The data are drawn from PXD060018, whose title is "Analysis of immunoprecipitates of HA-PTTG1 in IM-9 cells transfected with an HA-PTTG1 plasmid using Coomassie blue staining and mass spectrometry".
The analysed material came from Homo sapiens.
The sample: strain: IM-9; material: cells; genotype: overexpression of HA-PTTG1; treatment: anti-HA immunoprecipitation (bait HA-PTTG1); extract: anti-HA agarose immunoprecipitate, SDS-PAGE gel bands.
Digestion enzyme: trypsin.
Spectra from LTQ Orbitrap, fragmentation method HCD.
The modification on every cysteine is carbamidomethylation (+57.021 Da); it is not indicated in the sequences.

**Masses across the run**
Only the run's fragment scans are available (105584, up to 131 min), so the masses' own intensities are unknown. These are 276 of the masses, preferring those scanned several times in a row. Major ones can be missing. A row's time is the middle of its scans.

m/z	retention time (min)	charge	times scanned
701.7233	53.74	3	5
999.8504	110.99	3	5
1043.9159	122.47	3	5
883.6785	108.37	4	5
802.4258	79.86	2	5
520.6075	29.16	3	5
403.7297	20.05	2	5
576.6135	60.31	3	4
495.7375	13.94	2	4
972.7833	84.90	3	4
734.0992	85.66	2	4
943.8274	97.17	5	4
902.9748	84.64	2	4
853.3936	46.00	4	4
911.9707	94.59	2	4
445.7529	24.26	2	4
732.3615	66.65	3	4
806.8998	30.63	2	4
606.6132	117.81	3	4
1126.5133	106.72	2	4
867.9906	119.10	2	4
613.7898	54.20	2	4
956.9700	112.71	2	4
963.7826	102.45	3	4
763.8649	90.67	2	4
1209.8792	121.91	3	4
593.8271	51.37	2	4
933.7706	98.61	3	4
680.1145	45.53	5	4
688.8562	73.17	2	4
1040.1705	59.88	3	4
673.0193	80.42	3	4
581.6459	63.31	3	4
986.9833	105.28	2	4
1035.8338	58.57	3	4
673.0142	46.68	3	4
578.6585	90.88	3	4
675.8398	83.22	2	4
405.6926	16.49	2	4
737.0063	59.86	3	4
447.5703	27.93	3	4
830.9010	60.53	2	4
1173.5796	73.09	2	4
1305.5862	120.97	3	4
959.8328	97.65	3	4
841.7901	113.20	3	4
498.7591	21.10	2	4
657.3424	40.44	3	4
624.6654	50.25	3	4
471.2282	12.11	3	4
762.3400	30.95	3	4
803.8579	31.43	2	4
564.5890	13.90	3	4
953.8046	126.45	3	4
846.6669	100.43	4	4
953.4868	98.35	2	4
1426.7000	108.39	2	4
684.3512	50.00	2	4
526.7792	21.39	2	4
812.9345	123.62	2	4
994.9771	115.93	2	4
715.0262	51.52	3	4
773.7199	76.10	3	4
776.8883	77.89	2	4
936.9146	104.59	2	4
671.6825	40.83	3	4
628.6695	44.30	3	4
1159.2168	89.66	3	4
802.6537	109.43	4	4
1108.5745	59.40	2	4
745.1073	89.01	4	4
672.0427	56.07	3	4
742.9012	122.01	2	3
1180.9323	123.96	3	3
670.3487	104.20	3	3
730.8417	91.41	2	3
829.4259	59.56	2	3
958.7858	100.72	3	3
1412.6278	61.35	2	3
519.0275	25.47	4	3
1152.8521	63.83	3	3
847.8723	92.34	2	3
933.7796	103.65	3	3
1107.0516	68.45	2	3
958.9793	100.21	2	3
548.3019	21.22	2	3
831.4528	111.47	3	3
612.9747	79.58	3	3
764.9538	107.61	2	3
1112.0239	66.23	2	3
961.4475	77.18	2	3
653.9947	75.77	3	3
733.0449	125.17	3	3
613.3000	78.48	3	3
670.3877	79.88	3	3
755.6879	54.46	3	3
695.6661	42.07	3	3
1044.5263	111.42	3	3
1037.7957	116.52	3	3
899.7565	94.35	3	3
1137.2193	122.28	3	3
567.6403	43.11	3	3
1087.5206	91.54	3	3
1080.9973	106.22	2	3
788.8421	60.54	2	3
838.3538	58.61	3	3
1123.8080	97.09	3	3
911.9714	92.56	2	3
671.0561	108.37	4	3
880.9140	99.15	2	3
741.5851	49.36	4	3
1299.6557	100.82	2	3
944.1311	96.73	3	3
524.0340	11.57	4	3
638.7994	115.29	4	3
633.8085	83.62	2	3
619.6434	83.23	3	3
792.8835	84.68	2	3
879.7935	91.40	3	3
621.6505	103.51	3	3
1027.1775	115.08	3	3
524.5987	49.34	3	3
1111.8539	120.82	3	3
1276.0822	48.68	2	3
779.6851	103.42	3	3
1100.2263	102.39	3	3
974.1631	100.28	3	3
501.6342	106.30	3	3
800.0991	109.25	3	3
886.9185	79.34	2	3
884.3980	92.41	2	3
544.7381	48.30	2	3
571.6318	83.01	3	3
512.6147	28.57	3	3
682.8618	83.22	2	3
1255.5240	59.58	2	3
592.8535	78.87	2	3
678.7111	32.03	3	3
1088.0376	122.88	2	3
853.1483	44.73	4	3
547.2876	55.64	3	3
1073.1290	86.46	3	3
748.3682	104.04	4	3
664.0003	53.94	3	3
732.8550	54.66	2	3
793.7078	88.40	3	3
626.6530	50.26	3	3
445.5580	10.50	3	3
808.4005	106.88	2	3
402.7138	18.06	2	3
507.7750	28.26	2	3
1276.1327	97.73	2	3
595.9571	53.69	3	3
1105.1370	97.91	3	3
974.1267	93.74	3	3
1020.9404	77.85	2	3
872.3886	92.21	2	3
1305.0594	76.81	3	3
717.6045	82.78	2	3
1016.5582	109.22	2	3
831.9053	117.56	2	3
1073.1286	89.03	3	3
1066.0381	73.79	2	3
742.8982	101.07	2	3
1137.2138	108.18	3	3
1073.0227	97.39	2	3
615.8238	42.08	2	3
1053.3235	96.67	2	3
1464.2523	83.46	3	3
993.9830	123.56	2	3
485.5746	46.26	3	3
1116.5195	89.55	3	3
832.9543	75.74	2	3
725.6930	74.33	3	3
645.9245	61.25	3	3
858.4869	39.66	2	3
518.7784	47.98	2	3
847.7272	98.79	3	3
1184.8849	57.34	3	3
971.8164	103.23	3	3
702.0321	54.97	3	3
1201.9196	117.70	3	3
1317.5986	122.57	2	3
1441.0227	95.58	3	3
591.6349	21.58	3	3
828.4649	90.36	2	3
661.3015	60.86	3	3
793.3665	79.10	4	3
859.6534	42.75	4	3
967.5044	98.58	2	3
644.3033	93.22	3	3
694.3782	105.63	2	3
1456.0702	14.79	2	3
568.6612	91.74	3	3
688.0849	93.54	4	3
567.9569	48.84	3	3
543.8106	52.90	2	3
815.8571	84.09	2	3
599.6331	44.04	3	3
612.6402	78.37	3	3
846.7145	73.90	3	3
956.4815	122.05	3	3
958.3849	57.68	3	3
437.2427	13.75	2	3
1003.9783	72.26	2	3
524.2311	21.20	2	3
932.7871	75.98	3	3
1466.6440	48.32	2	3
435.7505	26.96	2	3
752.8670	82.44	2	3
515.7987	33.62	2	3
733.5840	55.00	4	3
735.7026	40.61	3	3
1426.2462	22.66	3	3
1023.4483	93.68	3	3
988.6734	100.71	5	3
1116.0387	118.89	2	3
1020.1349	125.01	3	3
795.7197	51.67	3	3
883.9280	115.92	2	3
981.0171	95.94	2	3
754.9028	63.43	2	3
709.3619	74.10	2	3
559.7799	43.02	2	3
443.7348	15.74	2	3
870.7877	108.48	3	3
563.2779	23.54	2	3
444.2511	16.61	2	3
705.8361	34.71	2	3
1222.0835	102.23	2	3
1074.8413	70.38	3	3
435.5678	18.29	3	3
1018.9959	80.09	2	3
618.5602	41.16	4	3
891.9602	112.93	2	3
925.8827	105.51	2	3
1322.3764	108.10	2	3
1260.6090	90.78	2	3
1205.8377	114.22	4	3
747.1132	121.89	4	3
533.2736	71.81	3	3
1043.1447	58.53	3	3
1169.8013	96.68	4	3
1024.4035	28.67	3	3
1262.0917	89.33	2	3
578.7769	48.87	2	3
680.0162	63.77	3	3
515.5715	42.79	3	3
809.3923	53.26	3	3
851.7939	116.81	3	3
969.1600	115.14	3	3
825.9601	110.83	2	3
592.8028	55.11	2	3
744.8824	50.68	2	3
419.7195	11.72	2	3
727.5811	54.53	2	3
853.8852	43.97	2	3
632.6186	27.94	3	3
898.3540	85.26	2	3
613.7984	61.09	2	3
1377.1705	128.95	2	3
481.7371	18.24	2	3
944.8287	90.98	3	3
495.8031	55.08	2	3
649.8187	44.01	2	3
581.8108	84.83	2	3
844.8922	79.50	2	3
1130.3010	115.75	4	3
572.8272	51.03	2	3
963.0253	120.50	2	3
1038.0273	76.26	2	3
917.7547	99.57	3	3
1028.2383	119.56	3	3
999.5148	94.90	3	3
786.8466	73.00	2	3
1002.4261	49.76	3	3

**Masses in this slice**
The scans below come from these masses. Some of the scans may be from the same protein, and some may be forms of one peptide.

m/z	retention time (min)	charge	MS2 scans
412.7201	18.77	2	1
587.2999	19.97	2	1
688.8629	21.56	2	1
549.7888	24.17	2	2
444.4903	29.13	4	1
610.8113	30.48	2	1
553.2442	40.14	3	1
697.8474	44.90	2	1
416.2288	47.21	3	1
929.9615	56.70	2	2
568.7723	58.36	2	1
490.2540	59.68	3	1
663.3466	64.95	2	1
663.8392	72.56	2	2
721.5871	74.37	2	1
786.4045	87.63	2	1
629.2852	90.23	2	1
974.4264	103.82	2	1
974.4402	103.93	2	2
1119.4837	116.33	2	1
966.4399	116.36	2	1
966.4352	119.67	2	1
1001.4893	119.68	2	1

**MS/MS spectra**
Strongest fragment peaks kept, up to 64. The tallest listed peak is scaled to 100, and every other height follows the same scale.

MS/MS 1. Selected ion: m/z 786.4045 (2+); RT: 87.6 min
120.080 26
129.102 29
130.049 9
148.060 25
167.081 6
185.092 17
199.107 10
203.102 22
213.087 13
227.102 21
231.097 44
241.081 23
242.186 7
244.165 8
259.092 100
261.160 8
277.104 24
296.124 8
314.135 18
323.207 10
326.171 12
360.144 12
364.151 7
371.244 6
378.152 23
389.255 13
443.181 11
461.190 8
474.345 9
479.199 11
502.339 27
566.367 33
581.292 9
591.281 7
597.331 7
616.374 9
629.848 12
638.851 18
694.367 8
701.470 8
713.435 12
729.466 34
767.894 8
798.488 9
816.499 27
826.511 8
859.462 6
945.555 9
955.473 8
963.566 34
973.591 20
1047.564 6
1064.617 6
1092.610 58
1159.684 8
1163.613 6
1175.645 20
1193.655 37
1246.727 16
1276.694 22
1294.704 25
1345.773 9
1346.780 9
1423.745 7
Peaks accounted for:
261.160 → y2 +NK
629.848 → y13^2
227.102 → b2 +EP
314.135 → b3 +S
129.102 → y1-H2O
296.124 → b3-H2O
199.107 → a2
First choice: EPSGGGGTALLNKENK
Probability: 60%
Protein: mRNA decay activator protein ZFP36L2 (ZFP36L2, P47974), if the peptide is right

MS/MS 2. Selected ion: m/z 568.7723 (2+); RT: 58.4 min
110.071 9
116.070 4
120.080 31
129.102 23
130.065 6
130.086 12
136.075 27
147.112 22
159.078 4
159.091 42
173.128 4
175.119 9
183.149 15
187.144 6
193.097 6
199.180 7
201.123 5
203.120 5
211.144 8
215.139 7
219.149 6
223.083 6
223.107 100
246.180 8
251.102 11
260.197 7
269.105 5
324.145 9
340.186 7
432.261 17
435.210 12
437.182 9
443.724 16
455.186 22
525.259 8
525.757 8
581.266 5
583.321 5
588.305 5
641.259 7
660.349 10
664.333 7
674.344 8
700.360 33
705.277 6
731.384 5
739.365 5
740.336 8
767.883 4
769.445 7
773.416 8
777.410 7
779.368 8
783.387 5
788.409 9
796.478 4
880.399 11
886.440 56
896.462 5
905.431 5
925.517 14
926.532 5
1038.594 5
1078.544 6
Peaks accounted for:
147.112 → y1 +K
246.180 → y2 +V
432.261 → y3 +W
700.360 → y5 +MH
886.440 → y6 +W
443.724 → y6^2
525.259 → y7^2 +Y
251.102 → b2 +SY
437.182 → b3 +W
705.277 → b5 +MH
129.102 → y1-H2O
130.086 → y1-NH3
435.210 → y6-NH3^2
223.107 → a2
269.105 → internal-MH
324.145 → internal-HW
455.186 → internal-WMH
110.071 → immonium H
136.075 → immonium Y
159.091 → immonium W
525.757 → y7^2+i
First choice: SYWMHWVK
Probability: 99%

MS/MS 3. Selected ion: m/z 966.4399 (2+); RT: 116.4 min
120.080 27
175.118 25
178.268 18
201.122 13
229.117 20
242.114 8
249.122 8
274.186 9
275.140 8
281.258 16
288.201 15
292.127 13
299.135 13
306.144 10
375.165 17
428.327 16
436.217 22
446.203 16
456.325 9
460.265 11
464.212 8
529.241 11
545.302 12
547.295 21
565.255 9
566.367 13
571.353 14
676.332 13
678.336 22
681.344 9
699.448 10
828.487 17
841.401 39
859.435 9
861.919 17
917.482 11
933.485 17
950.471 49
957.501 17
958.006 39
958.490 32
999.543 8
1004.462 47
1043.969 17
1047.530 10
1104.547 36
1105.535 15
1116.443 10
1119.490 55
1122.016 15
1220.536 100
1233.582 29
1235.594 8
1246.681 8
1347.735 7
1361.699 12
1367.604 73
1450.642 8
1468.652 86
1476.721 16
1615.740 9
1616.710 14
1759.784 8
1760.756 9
Peaks accounted for:
175.118 → y1 +R
274.186 → y2 +V
460.265 → y3 +W
547.295 → y4 +S
678.336 → y5 +M
841.401 → y6 +Y
1004.462 → y7 +Y
1119.490 → y8 +D
1220.536 → y9 +T
1367.604 → y10 +F
1468.652 → y11 +T
1759.784 → y14 +SGF
464.212 → b5
565.255 → b6 +T
1450.642 → y11-H2O
242.114 → b3-H2O
299.135 → b4-H2O
446.203 → b5-H2O
436.217 → a5
249.122 → internal-FT
292.127 → internal-SGF
306.144 → internal-GFT
120.080 → immonium F
First choice: ATSGFTFTDYYMSWVR
Probability: 99%

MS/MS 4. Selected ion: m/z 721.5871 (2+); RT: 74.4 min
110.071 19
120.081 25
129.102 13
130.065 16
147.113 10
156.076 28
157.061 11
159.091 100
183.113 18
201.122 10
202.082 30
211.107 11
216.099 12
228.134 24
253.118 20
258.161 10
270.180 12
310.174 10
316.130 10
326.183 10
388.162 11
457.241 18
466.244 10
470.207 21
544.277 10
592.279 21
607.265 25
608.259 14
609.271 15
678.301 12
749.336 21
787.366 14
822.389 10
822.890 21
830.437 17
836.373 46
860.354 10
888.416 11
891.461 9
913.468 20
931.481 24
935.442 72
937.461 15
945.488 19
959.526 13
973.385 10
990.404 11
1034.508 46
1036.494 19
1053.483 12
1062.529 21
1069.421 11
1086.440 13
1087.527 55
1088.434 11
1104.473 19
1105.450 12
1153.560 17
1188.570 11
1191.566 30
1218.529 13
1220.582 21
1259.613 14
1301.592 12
Peaks accounted for: -
First choice: no peptide assigned

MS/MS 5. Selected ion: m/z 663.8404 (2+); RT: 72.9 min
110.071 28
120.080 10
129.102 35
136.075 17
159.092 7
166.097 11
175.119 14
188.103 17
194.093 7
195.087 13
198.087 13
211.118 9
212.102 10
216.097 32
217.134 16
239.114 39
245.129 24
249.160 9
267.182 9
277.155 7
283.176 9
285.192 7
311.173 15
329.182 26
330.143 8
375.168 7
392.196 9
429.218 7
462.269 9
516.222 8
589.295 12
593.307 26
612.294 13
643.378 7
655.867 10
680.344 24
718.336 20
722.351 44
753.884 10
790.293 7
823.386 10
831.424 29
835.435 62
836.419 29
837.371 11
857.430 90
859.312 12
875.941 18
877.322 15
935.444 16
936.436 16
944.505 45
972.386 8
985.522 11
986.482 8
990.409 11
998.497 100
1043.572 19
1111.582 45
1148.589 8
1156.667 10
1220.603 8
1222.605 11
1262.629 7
Peaks accounted for:
175.119 → y1 +R
462.269 → y4 +SSL
593.307 → y5 +M
722.351 → y6 +Q[Deamidated]
835.435 → y7 +L
998.497 → y8 +Y
1111.582 → y9 +L
216.097 → b2 +NT
329.182 → b3 +L
198.087 → b2-H2O
311.173 → b3-H2O
188.103 → a2
136.075 → immonium Y
First choice: NTLYLQ[Deamidated]MSSLR
Probability: 99%
Protein: Immunoglobulin heavy variable 3-64D (IGHV3-64D, A0A0J9YX35)

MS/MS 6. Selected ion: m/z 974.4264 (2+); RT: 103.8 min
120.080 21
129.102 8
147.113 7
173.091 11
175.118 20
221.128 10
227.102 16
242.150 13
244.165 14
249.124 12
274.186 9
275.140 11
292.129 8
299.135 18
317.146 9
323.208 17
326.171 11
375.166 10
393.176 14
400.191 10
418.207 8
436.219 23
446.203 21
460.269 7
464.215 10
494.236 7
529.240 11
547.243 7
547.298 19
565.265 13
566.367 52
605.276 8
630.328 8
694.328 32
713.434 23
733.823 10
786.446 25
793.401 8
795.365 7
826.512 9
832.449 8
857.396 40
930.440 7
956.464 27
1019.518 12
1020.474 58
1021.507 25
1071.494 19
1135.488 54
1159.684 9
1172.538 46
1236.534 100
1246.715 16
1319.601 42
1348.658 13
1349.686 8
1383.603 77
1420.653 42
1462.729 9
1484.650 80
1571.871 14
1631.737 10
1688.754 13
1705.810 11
Against scan 3, this peptide measures about 15.97 Da heavier. Shared peaks include that scan's b5, b6, y1, y2, y3 and y4. Shifted by that mass: that scan's y8 to 1135.488, y9 to 1236.534, y10 to 1383.603, y11 to 1484.650.
Peaks accounted for:
175.118 → y1 +R
274.186 → y2 +V
460.269 → y3 +W
547.298 → y4 +S
694.328 → y5 +M[Oxidation]
857.396 → y6 +Y
1020.474 → y7 +Y
1135.488 → y8 +D
1236.534 → y9 +T
1383.603 → y10 +F
1484.650 → y11 +T
1631.737 → y12 +F
1688.754 → y13 +G
173.091 → b2 +AT
317.146 → b4 +SG
464.215 → b5 +F
565.265 → b6 +T
793.401 → y6-CH4SO
956.464 → y7-CH4SO
1071.494 → y8-CH4SO
1172.538 → y9-CH4SO
1319.601 → y10-CH4SO
1420.653 → y11-CH4SO
733.823 → y11-H2O^2
299.135 → b4-H2O
446.203 → b5-H2O
547.243 → b6-H2O
795.365 → b8-H2O
436.219 → a5
221.128 → internal-FT-CO
249.124 → internal-FT
292.129 → internal-SGF
393.176 → internal-TSGF
120.080 → immonium F
First choice: ATSGFTFTDYYM[Oxidation]SWVR
Probability: 90%

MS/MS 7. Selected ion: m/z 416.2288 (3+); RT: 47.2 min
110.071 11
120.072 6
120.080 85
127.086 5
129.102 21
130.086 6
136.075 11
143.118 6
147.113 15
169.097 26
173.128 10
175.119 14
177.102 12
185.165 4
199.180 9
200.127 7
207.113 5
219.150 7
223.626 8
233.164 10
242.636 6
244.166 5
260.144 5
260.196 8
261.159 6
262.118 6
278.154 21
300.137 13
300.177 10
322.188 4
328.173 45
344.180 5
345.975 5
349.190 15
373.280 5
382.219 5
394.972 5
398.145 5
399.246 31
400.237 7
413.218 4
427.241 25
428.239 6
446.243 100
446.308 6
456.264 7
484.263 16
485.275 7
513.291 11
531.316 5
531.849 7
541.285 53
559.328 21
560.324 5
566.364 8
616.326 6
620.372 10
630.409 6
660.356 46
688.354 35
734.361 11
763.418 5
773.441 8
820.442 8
Peaks accounted for:
147.113 → y1 +K
278.154 → y2 +M
349.190 → y3 +A
446.243 → y4 +P
223.626 → y4^2
559.328 → y5 +L
763.418 → y7 +GF
820.442 → y8 +G
328.173 → b4
427.241 → b5 +V
484.263 → b6 +G
242.636 → b6^2
541.285 → b7 +G
688.354 → b8 +F
129.102 → y1-H2O
130.086 → y1-NH3
260.144 → y2-H2O
300.177 → a4
399.246 → a5
513.291 → a7
660.356 → a8
169.097 → internal-PA
233.164 → internal-FL-CO
261.159 → internal-FL
262.118 → internal-GGF
300.137 → internal-PAM
120.080 → immonium F
First choice: RGGGVGGFLPAMK
Probability: 99%
Protein: RNA-splicing ligase RtcB homolog (RTCB, Q9Y3I0)

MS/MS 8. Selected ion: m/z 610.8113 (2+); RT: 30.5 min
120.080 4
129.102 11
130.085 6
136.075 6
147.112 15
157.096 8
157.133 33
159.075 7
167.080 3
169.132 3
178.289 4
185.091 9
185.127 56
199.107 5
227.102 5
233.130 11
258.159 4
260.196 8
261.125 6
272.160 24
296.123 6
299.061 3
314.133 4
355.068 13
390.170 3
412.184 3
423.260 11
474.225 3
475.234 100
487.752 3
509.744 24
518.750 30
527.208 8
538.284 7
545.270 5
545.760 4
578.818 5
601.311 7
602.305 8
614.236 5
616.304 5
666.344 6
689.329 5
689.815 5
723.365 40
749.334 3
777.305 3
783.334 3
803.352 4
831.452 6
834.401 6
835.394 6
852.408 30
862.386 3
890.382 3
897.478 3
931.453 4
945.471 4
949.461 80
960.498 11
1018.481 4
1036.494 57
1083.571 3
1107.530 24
Peaks accounted for:
147.112 → y1 +K
260.196 → y2 +L
423.260 → y3 +Y
538.284 → y4 +D
666.344 → y5 +Q
723.365 → y6 +G
852.408 → y7 +E
949.461 → y8 +P
475.234 → y8^2
1036.494 → y9 +S
518.750 → y9^2
1107.530 → y10 +A
185.127 → b2 +IA
272.160 → b3 +S
129.102 → y1-H2O
130.085 → y1-NH3
834.401 → y7-H2O
931.453 → y8-H2O
1018.481 → y9-H2O
509.744 → y9-H2O^2
545.760 → y10-NH3^2
157.133 → a2
157.096 → internal-SP-CO
159.075 → internal-AS
167.080 → internal-SP-H2O
185.091 → internal-SP
199.107 → internal-PE-CO
227.102 → internal-PE
296.123 → internal-SPE-H2O
314.133 → internal-SPE
412.184 → internal-PEGQ
527.208 → internal-PEGQD
136.075 → immonium Y
First choice: IASPEGQDYLK
Probability: 99%
Protein: RNA-splicing ligase RtcB homolog (RTCB, Q9Y3I0)

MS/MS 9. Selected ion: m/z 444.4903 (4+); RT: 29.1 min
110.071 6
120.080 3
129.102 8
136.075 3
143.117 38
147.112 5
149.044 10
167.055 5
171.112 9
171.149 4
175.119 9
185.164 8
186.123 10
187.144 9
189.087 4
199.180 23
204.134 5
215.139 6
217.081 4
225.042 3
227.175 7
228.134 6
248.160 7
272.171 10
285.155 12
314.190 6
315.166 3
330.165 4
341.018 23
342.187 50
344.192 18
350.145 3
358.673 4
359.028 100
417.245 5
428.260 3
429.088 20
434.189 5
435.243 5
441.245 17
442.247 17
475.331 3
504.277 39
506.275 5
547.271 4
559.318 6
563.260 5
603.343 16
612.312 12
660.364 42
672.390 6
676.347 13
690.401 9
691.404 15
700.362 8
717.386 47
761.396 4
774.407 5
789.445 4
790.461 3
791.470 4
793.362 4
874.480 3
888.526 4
Peaks accounted for:
147.112 → y1 +K
204.134 → y2 +G
761.396 → y7
874.480 → y8 +L
506.275 → y9^2 +H
612.312 → y11^2 +PD
717.386 → y13^2 +PL
342.187 → b3 +RGQ
129.102 → y1-H2O
186.123 → y2-H2O
315.166 → y3-NH3
314.190 → a3
110.071 → immonium H
First choice: RGQPLPDHLQMAVQGK
Probability: 85%
Protein: SWI/SNF-related matrix-associated actin-dependent regulator of chromatin subfamily A member 4 (SMARCA4, P51532)

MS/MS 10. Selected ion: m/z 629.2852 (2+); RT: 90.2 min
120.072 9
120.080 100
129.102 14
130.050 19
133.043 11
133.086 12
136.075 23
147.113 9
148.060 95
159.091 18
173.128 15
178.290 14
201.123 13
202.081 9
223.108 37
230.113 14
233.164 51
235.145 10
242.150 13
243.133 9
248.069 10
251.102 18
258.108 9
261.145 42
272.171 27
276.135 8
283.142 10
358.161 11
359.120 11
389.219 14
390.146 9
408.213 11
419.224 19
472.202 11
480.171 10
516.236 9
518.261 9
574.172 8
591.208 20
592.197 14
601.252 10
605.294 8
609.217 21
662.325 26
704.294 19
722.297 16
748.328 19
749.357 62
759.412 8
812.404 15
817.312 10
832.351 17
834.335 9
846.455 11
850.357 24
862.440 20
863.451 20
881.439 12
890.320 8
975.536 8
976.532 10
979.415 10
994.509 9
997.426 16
Peaks accounted for:
148.060 → y1 +E
261.145 → y2 +L
408.213 → y3 +F
251.102 → b2 +SY
480.171 → b4 +ND
609.217 → b5 +E
722.297 → b6 +L
850.357 → b7 +Q
997.426 → b8 +F
130.050 → y1-H2O
243.133 → y2-H2O
518.261 → y4-H2O
591.208 → b5-H2O
592.197 → b5-NH3
704.294 → b6-H2O
832.351 → b7-H2O
979.415 → b8-H2O
223.108 → a2
242.150 → internal-LQ
276.135 → internal-QF
358.161 → internal-DEL
359.120 → internal-NDE
389.219 → internal-LQF
472.202 → internal-NDEL
120.080 → immonium F
136.075 → immonium Y
First choice: SYNDELQFLE
Probability: 99%
Protein: RNA-splicing ligase RtcB homolog (RTCB, Q9Y3I0)

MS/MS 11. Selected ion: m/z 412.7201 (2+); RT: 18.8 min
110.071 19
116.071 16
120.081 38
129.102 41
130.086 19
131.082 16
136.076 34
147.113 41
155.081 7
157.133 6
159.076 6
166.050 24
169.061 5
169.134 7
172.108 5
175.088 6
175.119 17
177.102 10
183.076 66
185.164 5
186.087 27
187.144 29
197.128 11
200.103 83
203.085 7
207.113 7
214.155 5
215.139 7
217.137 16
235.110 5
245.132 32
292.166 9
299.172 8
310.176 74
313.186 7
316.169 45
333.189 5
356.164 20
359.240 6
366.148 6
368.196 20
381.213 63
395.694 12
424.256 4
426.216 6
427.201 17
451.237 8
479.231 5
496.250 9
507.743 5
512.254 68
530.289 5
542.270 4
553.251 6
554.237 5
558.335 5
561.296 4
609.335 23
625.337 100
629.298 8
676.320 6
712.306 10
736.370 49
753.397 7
Peaks accounted for:
147.113 → y1 +K
310.176 → y2 +Y
381.213 → y3 +A
512.254 → y4 +M
625.337 → y5 +I
753.397 → y6 +Q
200.103 → b2 +AQ
313.186 → b3 +I
129.102 → y1-H2O
130.086 → y1-NH3
292.166 → y2-H2O
736.370 → y6-NH3
183.076 → b2-NH3
426.216 → b4-H2O
427.201 → b4-NH3
172.108 → a2
175.088 → internal-MA-CO
203.085 → internal-MA
207.113 → internal-AY-CO
217.137 → internal-IM-CO
235.110 → internal-AY
245.132 → internal-IM
316.169 → internal-IMA
366.148 → internal-MAY
479.231 → internal-IMAY
136.076 → immonium Y
First choice: AQIMAYK
Probability: 95%
Protein: SWI/SNF-related matrix-associated actin-dependent regulator of chromatin subfamily A member 4 (SMARCA4, P51532)

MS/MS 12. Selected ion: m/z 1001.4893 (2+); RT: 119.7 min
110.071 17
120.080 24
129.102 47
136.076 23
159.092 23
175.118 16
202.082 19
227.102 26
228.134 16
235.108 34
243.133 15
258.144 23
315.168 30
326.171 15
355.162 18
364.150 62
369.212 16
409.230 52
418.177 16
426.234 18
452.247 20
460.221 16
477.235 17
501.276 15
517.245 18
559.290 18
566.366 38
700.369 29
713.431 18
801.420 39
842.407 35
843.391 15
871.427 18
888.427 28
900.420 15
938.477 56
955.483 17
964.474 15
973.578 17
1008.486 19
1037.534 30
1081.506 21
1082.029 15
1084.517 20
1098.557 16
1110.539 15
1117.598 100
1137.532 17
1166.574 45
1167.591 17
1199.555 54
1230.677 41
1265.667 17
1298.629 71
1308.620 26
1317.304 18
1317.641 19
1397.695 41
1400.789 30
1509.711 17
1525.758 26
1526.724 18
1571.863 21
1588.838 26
Peaks accounted for:
452.247 → y4
842.407 → y7 +FNE
955.483 → y8 +I
1084.517 → y9 +E
1199.555 → y10 +D
1298.629 → y11 +V
1397.695 → y12 +V
1525.758 → y13 +Q
235.108 → b2 +YA
364.150 → b3 +E
477.235 → b4 +I
129.102 → y1-H2O
938.477 → y8-NH3
120.080 → immonium F
136.076 → immonium Y
First choice: YAEIQVVDEIFNEYAAK
Probability: 99%
Protein: RNA-splicing ligase RtcB homolog (RTCB, Q9Y3I0)

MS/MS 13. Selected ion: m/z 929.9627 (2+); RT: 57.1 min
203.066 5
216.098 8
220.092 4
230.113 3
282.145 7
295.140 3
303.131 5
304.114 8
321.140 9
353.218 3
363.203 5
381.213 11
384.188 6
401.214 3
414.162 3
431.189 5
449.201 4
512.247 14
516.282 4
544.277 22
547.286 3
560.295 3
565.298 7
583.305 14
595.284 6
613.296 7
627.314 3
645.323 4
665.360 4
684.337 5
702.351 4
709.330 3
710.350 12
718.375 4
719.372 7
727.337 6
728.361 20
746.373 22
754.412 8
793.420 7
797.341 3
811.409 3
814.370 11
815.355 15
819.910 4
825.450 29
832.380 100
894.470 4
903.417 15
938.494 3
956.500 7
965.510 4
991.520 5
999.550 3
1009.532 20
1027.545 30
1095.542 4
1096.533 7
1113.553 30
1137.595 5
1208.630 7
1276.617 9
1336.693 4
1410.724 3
Peaks accounted for:
220.092 → y2 +NS
321.140 → y3 +T
449.201 → y4 +Q
832.380 → y9
903.417 → y10 +A
1113.553 → y12 +PL
1276.617 → y13 +Y
583.305 → b6
746.373 → b7 +Y
956.500 → b9 +PL
1027.545 → b10 +A
1410.724 → b15
203.066 → y2-NH3
303.131 → y3-H2O
304.114 → y3-NH3
431.189 → y4-H2O
814.370 → y9-H2O
815.355 → y9-NH3
1095.542 → y12-H2O
1096.533 → y12-NH3
282.145 → b3-H2O
565.298 → b6-H2O
728.361 → b7-H2O
938.494 → b9-H2O
1009.532 → b10-H2O
718.375 → a7
999.550 → a10
216.098 → internal-TN
230.113 → internal-QT
381.213 → internal-PPSV
384.188 → internal-PGSAA
512.247 → internal-PGSAAQ
544.277 → internal-PPSVY
First choice: TTPPSVYPLAPGSAAQTNS
Probability: 90%

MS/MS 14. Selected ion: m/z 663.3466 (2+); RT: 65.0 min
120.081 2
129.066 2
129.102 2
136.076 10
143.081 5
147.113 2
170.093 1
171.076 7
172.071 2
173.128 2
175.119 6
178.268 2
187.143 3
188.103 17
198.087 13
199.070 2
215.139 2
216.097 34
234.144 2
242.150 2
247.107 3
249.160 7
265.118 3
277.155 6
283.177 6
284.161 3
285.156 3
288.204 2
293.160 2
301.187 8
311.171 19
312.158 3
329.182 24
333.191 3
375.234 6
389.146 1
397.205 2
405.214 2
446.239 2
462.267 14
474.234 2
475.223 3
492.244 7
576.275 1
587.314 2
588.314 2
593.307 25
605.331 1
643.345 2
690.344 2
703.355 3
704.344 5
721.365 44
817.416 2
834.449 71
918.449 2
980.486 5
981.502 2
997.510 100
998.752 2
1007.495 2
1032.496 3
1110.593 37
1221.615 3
Compared with scan 5, the neutral mass is about 0.99 Da lighter. Recurring here: scan 5's b2, b3, y1, y4 and y5. Moved by the same mass: that scan's y6 to 721.365, y7 to 834.449, y8 to 997.510, y9 to 1110.593.
Peaks accounted for:
175.119 → y1 +R
288.204 → y2 +L
375.234 → y3 +S
462.267 → y4 +S
593.307 → y5 +M
721.365 → y6 +Q
834.449 → y7 +L
997.510 → y8 +Y
1110.593 → y9 +L
216.097 → b2 +NT
329.182 → b3 +L
492.244 → b4 +Y
605.331 → b5 +L
576.275 → y5-NH3
703.355 → y6-H2O
704.344 → y6-NH3
817.416 → y7-NH3
980.486 → y8-NH3
198.087 → b2-H2O
199.070 → b2-NH3
311.171 → b3-H2O
312.158 → b3-NH3
474.234 → b4-H2O
475.223 → b4-NH3
587.314 → b5-H2O
188.103 → a2
301.187 → a3
187.143 → internal-TL-CO
215.139 → internal-TL
242.150 → internal-LQ
249.160 → internal-LY-CO
277.155 → internal-LY
405.214 → internal-YLQ
136.076 → immonium Y
First choice: NTLYLQMSSLR
Probability: 99%
Protein: Immunoglobulin heavy variable 3-64D (IGHV3-64D, A0A0J9YX35)

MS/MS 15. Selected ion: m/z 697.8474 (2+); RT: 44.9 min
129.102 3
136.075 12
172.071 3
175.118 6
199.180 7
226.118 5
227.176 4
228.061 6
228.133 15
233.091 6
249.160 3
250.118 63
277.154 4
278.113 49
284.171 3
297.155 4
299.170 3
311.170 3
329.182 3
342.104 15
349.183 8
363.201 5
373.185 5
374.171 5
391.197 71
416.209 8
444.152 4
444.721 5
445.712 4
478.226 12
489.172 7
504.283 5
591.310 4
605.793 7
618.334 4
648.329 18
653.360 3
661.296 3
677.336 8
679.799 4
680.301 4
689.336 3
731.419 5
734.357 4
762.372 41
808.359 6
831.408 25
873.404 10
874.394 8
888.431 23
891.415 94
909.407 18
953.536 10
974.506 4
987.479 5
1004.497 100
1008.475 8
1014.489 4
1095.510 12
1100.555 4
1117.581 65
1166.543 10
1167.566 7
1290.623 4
Peaks accounted for:
175.118 → y1 +R
891.415 → y7
391.197 → b3 +KDF
504.283 → b4 +L
762.372 → b6 +EE
1004.497 → b8 +LE
873.404 → y7-H2O
874.394 → y7-NH3
226.118 → b2-H2O
373.185 → b3-H2O
374.171 → b3-NH3
987.479 → b8-NH3
363.201 → a3
689.336 → parent-NH3^2
First choice: KDFLEELEESR
Probability: 90%
Protein: Spectrin beta chain, erythrocytic (SPTB, P11277)

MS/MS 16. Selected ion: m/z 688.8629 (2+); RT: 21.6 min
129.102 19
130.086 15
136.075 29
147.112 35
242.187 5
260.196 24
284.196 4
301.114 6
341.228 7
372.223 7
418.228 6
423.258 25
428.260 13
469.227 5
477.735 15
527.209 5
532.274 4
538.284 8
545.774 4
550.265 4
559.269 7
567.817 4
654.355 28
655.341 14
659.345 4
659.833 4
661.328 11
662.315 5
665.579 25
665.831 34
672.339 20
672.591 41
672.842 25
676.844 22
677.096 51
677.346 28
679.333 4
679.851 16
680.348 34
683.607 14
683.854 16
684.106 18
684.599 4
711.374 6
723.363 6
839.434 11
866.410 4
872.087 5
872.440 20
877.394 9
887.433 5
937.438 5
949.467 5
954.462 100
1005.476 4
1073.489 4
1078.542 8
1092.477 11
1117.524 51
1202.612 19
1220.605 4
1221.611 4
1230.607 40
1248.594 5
Compared with scan 8, the neutral mass is about 156.10 Da heavier. Recurring here: that scan's y1, y2, y3, y4, y6 and y8. Shifted by that mass: that scan's b2 to 341.228 (b3 here), b3 to 428.260 (b4 here).
Peaks accounted for:
147.112 → y1 +K
260.196 → y2 +L
423.258 → y3 +Y
538.284 → y4 +D
723.363 → y6 +GQ
949.467 → y8 +PE
1220.605 → y11 +IAS
341.228 → b3 +RIA
428.260 → b4 +S
654.355 → b6 +PE
711.374 → b7 +G
839.434 → b8 +Q
954.462 → b9 +D
477.735 → b9^2
1117.524 → b10 +Y
559.269 → b10^2
1230.607 → b11 +L
129.102 → y1-H2O
130.086 → y1-NH3
242.187 → y2-H2O
1202.612 → y11-H2O
937.438 → b9-NH3
550.265 → b10-H2O^2
679.851 → parent-H2O^2
680.348 → parent-NH3^2
301.114 → internal-GQD
527.209 → internal-PEGQD
136.075 → immonium Y
1221.611 → y11+i
First choice: RIASPEGQDYLK
Probability: 99%
Protein: RNA-splicing ligase RtcB homolog (RTCB, Q9Y3I0)

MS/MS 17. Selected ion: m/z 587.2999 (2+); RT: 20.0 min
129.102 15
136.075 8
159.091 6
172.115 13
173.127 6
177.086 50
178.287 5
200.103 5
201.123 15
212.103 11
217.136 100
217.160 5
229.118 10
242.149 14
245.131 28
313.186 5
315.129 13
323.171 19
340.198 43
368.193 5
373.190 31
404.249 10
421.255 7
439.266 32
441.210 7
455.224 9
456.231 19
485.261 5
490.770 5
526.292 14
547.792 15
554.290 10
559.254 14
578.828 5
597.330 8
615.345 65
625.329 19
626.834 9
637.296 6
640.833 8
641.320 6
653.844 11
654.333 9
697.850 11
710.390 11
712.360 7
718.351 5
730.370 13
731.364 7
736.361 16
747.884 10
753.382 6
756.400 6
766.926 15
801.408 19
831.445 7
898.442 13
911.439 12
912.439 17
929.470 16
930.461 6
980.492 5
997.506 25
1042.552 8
Peaks accounted for:
177.086 → y2 +SA
404.249 → y4 +KV
615.345 → y6 +PN
730.370 → y7 +D
801.408 → y8 +A
929.470 → y9 +Q
1042.552 → y10 +L
245.131 → b2 +ML
373.190 → b3 +Q
559.254 → b5 +AD
898.442 → b8 +PNK
997.506 → b9 +V
597.330 → y6-H2O
712.360 → y7-H2O
912.439 → y9-NH3
456.231 → y9-H2O^2
441.210 → b8-NH3^2
980.492 → b9-NH3
217.136 → a2
200.103 → internal-QA
212.103 → internal-PN
242.149 → internal-LQ
313.186 → internal-LQA
315.129 → internal-QAD
340.198 → internal-PNK
439.266 → internal-PNKV
455.224 → internal-DPNK
First choice: MLQADPNKVSA
Probability: 99%
Protein: RNA-splicing ligase RtcB homolog (RTCB, Q9Y3I0)

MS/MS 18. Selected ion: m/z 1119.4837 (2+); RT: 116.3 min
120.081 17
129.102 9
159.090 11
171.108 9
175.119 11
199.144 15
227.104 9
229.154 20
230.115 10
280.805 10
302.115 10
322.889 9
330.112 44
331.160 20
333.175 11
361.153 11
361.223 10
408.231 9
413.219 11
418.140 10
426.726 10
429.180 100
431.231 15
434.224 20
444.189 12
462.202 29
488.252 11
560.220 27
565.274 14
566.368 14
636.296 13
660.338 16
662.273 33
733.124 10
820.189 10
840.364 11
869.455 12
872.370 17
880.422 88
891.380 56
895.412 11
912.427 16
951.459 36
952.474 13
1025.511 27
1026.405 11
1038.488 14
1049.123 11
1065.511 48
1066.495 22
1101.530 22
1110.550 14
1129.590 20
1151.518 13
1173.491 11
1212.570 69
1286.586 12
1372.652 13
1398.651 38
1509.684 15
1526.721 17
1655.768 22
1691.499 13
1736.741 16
Peaks accounted for:
333.175 → y3 +GEK
434.224 → y4 +T
565.274 → y5 +M
636.296 → y6 +A
880.422 → y8 +PF
951.459 → y9 +A
1065.511 → y10 +N
1212.570 → y11 +F
1398.651 → y12 +W
1526.721 → y13 +Q
1655.768 → y14 +E
1026.405 → b8
129.102 → y1-H2O
1509.684 → y13-NH3
418.140 → b4-H2O
361.153 → internal-AMTG
444.189 → internal-EQW
120.081 → immonium F
159.090 → immonium W
First choice: SCSTFEQWFNAPFAMTGEK
Probability: 99%
Protein: SWI/SNF-related matrix-associated actin-dependent regulator of chromatin subfamily A member 4 (SMARCA4, P51532)

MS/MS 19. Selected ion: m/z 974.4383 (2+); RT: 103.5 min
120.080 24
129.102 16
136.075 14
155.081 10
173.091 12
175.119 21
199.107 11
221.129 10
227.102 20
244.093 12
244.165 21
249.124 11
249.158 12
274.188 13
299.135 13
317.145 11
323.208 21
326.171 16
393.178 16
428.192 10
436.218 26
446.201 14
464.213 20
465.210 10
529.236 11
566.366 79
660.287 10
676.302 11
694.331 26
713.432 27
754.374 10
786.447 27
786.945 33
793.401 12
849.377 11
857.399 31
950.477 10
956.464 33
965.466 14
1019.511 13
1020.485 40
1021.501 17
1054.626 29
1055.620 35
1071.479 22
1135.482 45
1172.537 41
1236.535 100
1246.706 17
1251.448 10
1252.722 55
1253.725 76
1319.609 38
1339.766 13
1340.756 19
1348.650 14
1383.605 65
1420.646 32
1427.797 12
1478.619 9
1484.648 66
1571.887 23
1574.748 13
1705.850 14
The same precursor as scan 6 and at about the same time. Recurring here: that scan's y1, y2, y5, y6, y8, y9, y10 and y11.
Peaks accounted for:
175.119 → y1 +R
274.188 → y2 +V
694.331 → y5 +M[Oxidation]SW
857.399 → y6 +Y
1135.482 → y8 +DY
1236.535 → y9 +T
1383.605 → y10 +F
1484.648 → y11 +T
173.091 → b2 +AT
317.145 → b4 +SG
464.213 → b5 +F
793.401 → y6-CH4SO
956.464 → y7-CH4SO
1172.537 → y9-CH4SO
1319.609 → y10-CH4SO
1420.646 → y11-CH4SO
155.081 → b2-H2O
299.135 → b4-H2O
446.201 → b5-H2O
436.218 → a5
393.178 → internal-TSGF
120.080 → immonium F
136.075 → immonium Y
First choice: ATSGFTFTDYYM[Oxidation]SWVR
Probability: 80%
Close rivals: ATSGFTFTDYYMSW[Oxidation]VR (10%)

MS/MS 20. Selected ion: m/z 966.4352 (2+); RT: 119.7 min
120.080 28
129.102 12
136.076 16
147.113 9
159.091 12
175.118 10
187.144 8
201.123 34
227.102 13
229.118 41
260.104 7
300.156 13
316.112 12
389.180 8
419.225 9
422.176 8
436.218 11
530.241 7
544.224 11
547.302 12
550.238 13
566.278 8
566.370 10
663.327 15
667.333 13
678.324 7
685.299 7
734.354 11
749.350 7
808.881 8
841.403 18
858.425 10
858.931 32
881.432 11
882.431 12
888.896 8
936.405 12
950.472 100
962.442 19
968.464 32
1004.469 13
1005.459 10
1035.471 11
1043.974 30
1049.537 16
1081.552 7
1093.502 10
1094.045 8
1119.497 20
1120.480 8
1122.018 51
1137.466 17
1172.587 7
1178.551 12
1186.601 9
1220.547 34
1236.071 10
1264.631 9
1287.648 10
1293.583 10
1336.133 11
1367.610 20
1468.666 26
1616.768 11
Same precursor as scan 3, but 3 min later. Recurring here: scan 3's y1, y4, y6, y7, y8, y9, y10 and y11.
Peaks accounted for:
175.118 → y1 +R
547.302 → y4 +SWV
841.403 → y6 +YM
1004.469 → y7 +Y
1119.497 → y8 +D
1220.547 → y9 +T
1367.610 → y10 +F
1468.666 → y11 +T
120.080 → immonium F
136.076 → immonium Y
159.091 → immonium W
First choice: ATSGFTFTDYYMSWVR
Probability: 99%

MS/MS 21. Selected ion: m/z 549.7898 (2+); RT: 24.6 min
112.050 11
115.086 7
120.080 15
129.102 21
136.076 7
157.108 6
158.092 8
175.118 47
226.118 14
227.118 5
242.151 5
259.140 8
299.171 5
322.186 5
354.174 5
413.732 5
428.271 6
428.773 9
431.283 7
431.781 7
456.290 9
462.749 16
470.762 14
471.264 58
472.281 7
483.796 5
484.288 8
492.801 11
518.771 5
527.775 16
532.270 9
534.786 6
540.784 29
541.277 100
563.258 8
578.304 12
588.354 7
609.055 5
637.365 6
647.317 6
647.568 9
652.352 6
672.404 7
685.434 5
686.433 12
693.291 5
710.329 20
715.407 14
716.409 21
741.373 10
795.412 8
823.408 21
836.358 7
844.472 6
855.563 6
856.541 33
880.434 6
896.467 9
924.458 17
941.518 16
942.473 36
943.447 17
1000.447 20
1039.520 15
Peaks accounted for:
175.118 → y1 +R
637.365 → y5
942.473 → y8 +SSM
563.258 → b5
710.329 → b6 +F
823.408 → b7 +L
924.458 → b8 +T
157.108 → y1-H2O
158.092 → y1-NH3
259.140 → y2-NH3
227.118 → b2-NH3
693.291 → b6-NH3
795.412 → a7
896.467 → a8
540.784 → parent-H2O^2
541.277 → parent-NH3^2
120.080 → immonium F
First choice: RSSMTFLTR
Probability: 99%
Protein: RNA-splicing ligase RtcB homolog (RTCB, Q9Y3I0)

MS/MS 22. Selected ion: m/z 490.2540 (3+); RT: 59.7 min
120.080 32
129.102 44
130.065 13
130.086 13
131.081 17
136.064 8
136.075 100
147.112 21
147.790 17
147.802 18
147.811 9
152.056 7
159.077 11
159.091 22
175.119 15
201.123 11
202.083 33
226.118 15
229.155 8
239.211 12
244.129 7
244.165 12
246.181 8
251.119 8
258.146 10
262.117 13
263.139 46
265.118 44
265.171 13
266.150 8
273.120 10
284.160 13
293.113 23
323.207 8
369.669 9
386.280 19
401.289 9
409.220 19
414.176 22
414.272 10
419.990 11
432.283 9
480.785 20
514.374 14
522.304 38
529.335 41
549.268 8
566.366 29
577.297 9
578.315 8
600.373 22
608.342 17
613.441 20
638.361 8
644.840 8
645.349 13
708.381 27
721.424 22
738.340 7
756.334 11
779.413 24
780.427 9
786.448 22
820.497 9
Peaks accounted for:
147.112 → y1 +K
246.181 → y2 +V
432.283 → y4 +SV
529.335 → y5 +P
265.171 → y5^2
600.373 → y6 +A
786.448 → y7 +W
293.113 → b2 +YE
129.102 → y1-H2O
130.086 → y1-NH3
229.155 → y2-NH3
414.272 → y4-H2O
644.840 → y11-NH3^2
265.118 → a2
266.150 → internal-PSV-H2O
284.160 → internal-PSV
120.080 → immonium F
136.075 → immonium Y
159.091 → immonium W
First choice: YEFDKWAPSVVK
Probability: 99%
Protein: SWI/SNF-related matrix-associated actin-dependent regulator of chromatin subfamily A member 4 (SMARCA4, P51532) (or a close relative)

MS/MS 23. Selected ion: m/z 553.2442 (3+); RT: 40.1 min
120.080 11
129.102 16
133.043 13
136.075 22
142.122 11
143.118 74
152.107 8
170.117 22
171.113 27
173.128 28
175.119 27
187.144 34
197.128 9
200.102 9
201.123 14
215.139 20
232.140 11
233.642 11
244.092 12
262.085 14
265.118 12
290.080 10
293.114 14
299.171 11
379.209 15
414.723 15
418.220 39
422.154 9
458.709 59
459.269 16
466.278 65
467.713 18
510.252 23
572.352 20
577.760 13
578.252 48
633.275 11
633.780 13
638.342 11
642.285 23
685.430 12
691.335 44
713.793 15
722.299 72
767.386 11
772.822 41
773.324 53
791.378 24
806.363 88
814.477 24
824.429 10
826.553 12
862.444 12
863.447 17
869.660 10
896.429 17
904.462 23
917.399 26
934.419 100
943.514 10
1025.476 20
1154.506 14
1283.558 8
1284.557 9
Peaks accounted for:
175.119 → y1 +R
232.140 → y2 +G
379.209 → y3 +F
510.252 → y4 +M
638.342 → y5 +K
767.386 → y6 +E
896.429 → y7 +E
1025.476 → y8 +E
1154.506 → y9 +E
577.760 → y9^2
1283.558 → y10 +E
642.285 → y10^2
722.299 → y11^2 +C
772.822 → y12^2 +T
215.139 → b2 +LT
713.793 → b11^2
633.275 → y10-H2O^2
197.128 → b2-H2O
187.144 → a2
120.080 → immonium F
133.043 → immonium C(cam)
633.780 → y10-H2O^2+i
773.324 → y12^2+i
1284.557 → y10+i
First choice: LTCEEEEEKMFGR
Probability: 99%
Protein: SWI/SNF-related matrix-associated actin-dependent regulator of chromatin subfamily A member 4 (SMARCA4, P51532)
Probable second peptide in the scan: AVQDLCGWR, charge 2, m/z 552.77; its peaks: b2 171.113, b3 299.171, y3 418.220, y4 578.252, y5 691.335, y6 806.363, y7 934.419

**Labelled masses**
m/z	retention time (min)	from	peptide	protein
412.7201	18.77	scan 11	AQIMAYK	SMARCA4
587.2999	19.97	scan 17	MLQADPNKVSA	RTCB
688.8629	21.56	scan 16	RIASPEGQDYLK	RTCB
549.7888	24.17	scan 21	RSSMTFLTR	RTCB
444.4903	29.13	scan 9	RGQPLPDHLQMAVQGK	SMARCA4
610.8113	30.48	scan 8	IASPEGQDYLK	RTCB
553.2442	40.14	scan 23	LTCEEEEEKMFGR	SMARCA4
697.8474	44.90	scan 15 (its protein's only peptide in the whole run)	KDFLEELEESR	SPTB (rests on one peptide)
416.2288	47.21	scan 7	RGGGVGGFLPAMK	RTCB
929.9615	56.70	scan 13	TTPPSVYPLAPGSAAQTNS	-
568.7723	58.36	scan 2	SYWMHWVK	-
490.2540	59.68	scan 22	YEFDKWAPSVVK	SMARCA4 (or a close relative)
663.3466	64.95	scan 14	NTLYLQMSSLR	IGHV3-64D
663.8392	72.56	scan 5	NTLYLQ[Deamidated]MSSLR	IGHV3-64D
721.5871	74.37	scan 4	unlabelled	-
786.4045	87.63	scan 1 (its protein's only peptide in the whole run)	EPSGGGGTALLNKENK (uncertain)	ZFP36L2, if the peptide is right (rests on one peptide)
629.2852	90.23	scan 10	SYNDELQFLE	RTCB
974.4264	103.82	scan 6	ATSGFTFTDYYM[Oxidation]SWVR	-
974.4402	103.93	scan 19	ATSGFTFTDYYM[Oxidation]SWVR (site uncertain)	-
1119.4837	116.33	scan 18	SCSTFEQWFNAPFAMTGEK	SMARCA4
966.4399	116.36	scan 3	ATSGFTFTDYYMSWVR	-
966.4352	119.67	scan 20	ATSGFTFTDYYMSWVR	-
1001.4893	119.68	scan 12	YAEIQVVDEIFNEYAAK	RTCB

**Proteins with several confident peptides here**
- Scans 7, 8, 10, 12, 16, 17 and 21: 7 peptides of RNA-splicing ligase RtcB homolog (RTCB, Q9Y3I0). These scans cover residues 4-13, 55-67, 199-209, 228-244, 297-308 and 321-329 of its 505 residues.
- Scans 9, 11, 18, 22 and 23: 5 peptides of SWI/SNF-related matrix-associated actin-dependent regulator of chromatin subfamily A member 4 (SMARCA4, P51532). These scans cover residues 182-188, 192-207, 820-831, 935-953 and 1357-1369 of its 1647 residues. 1 of the peptides could also come from a close relative.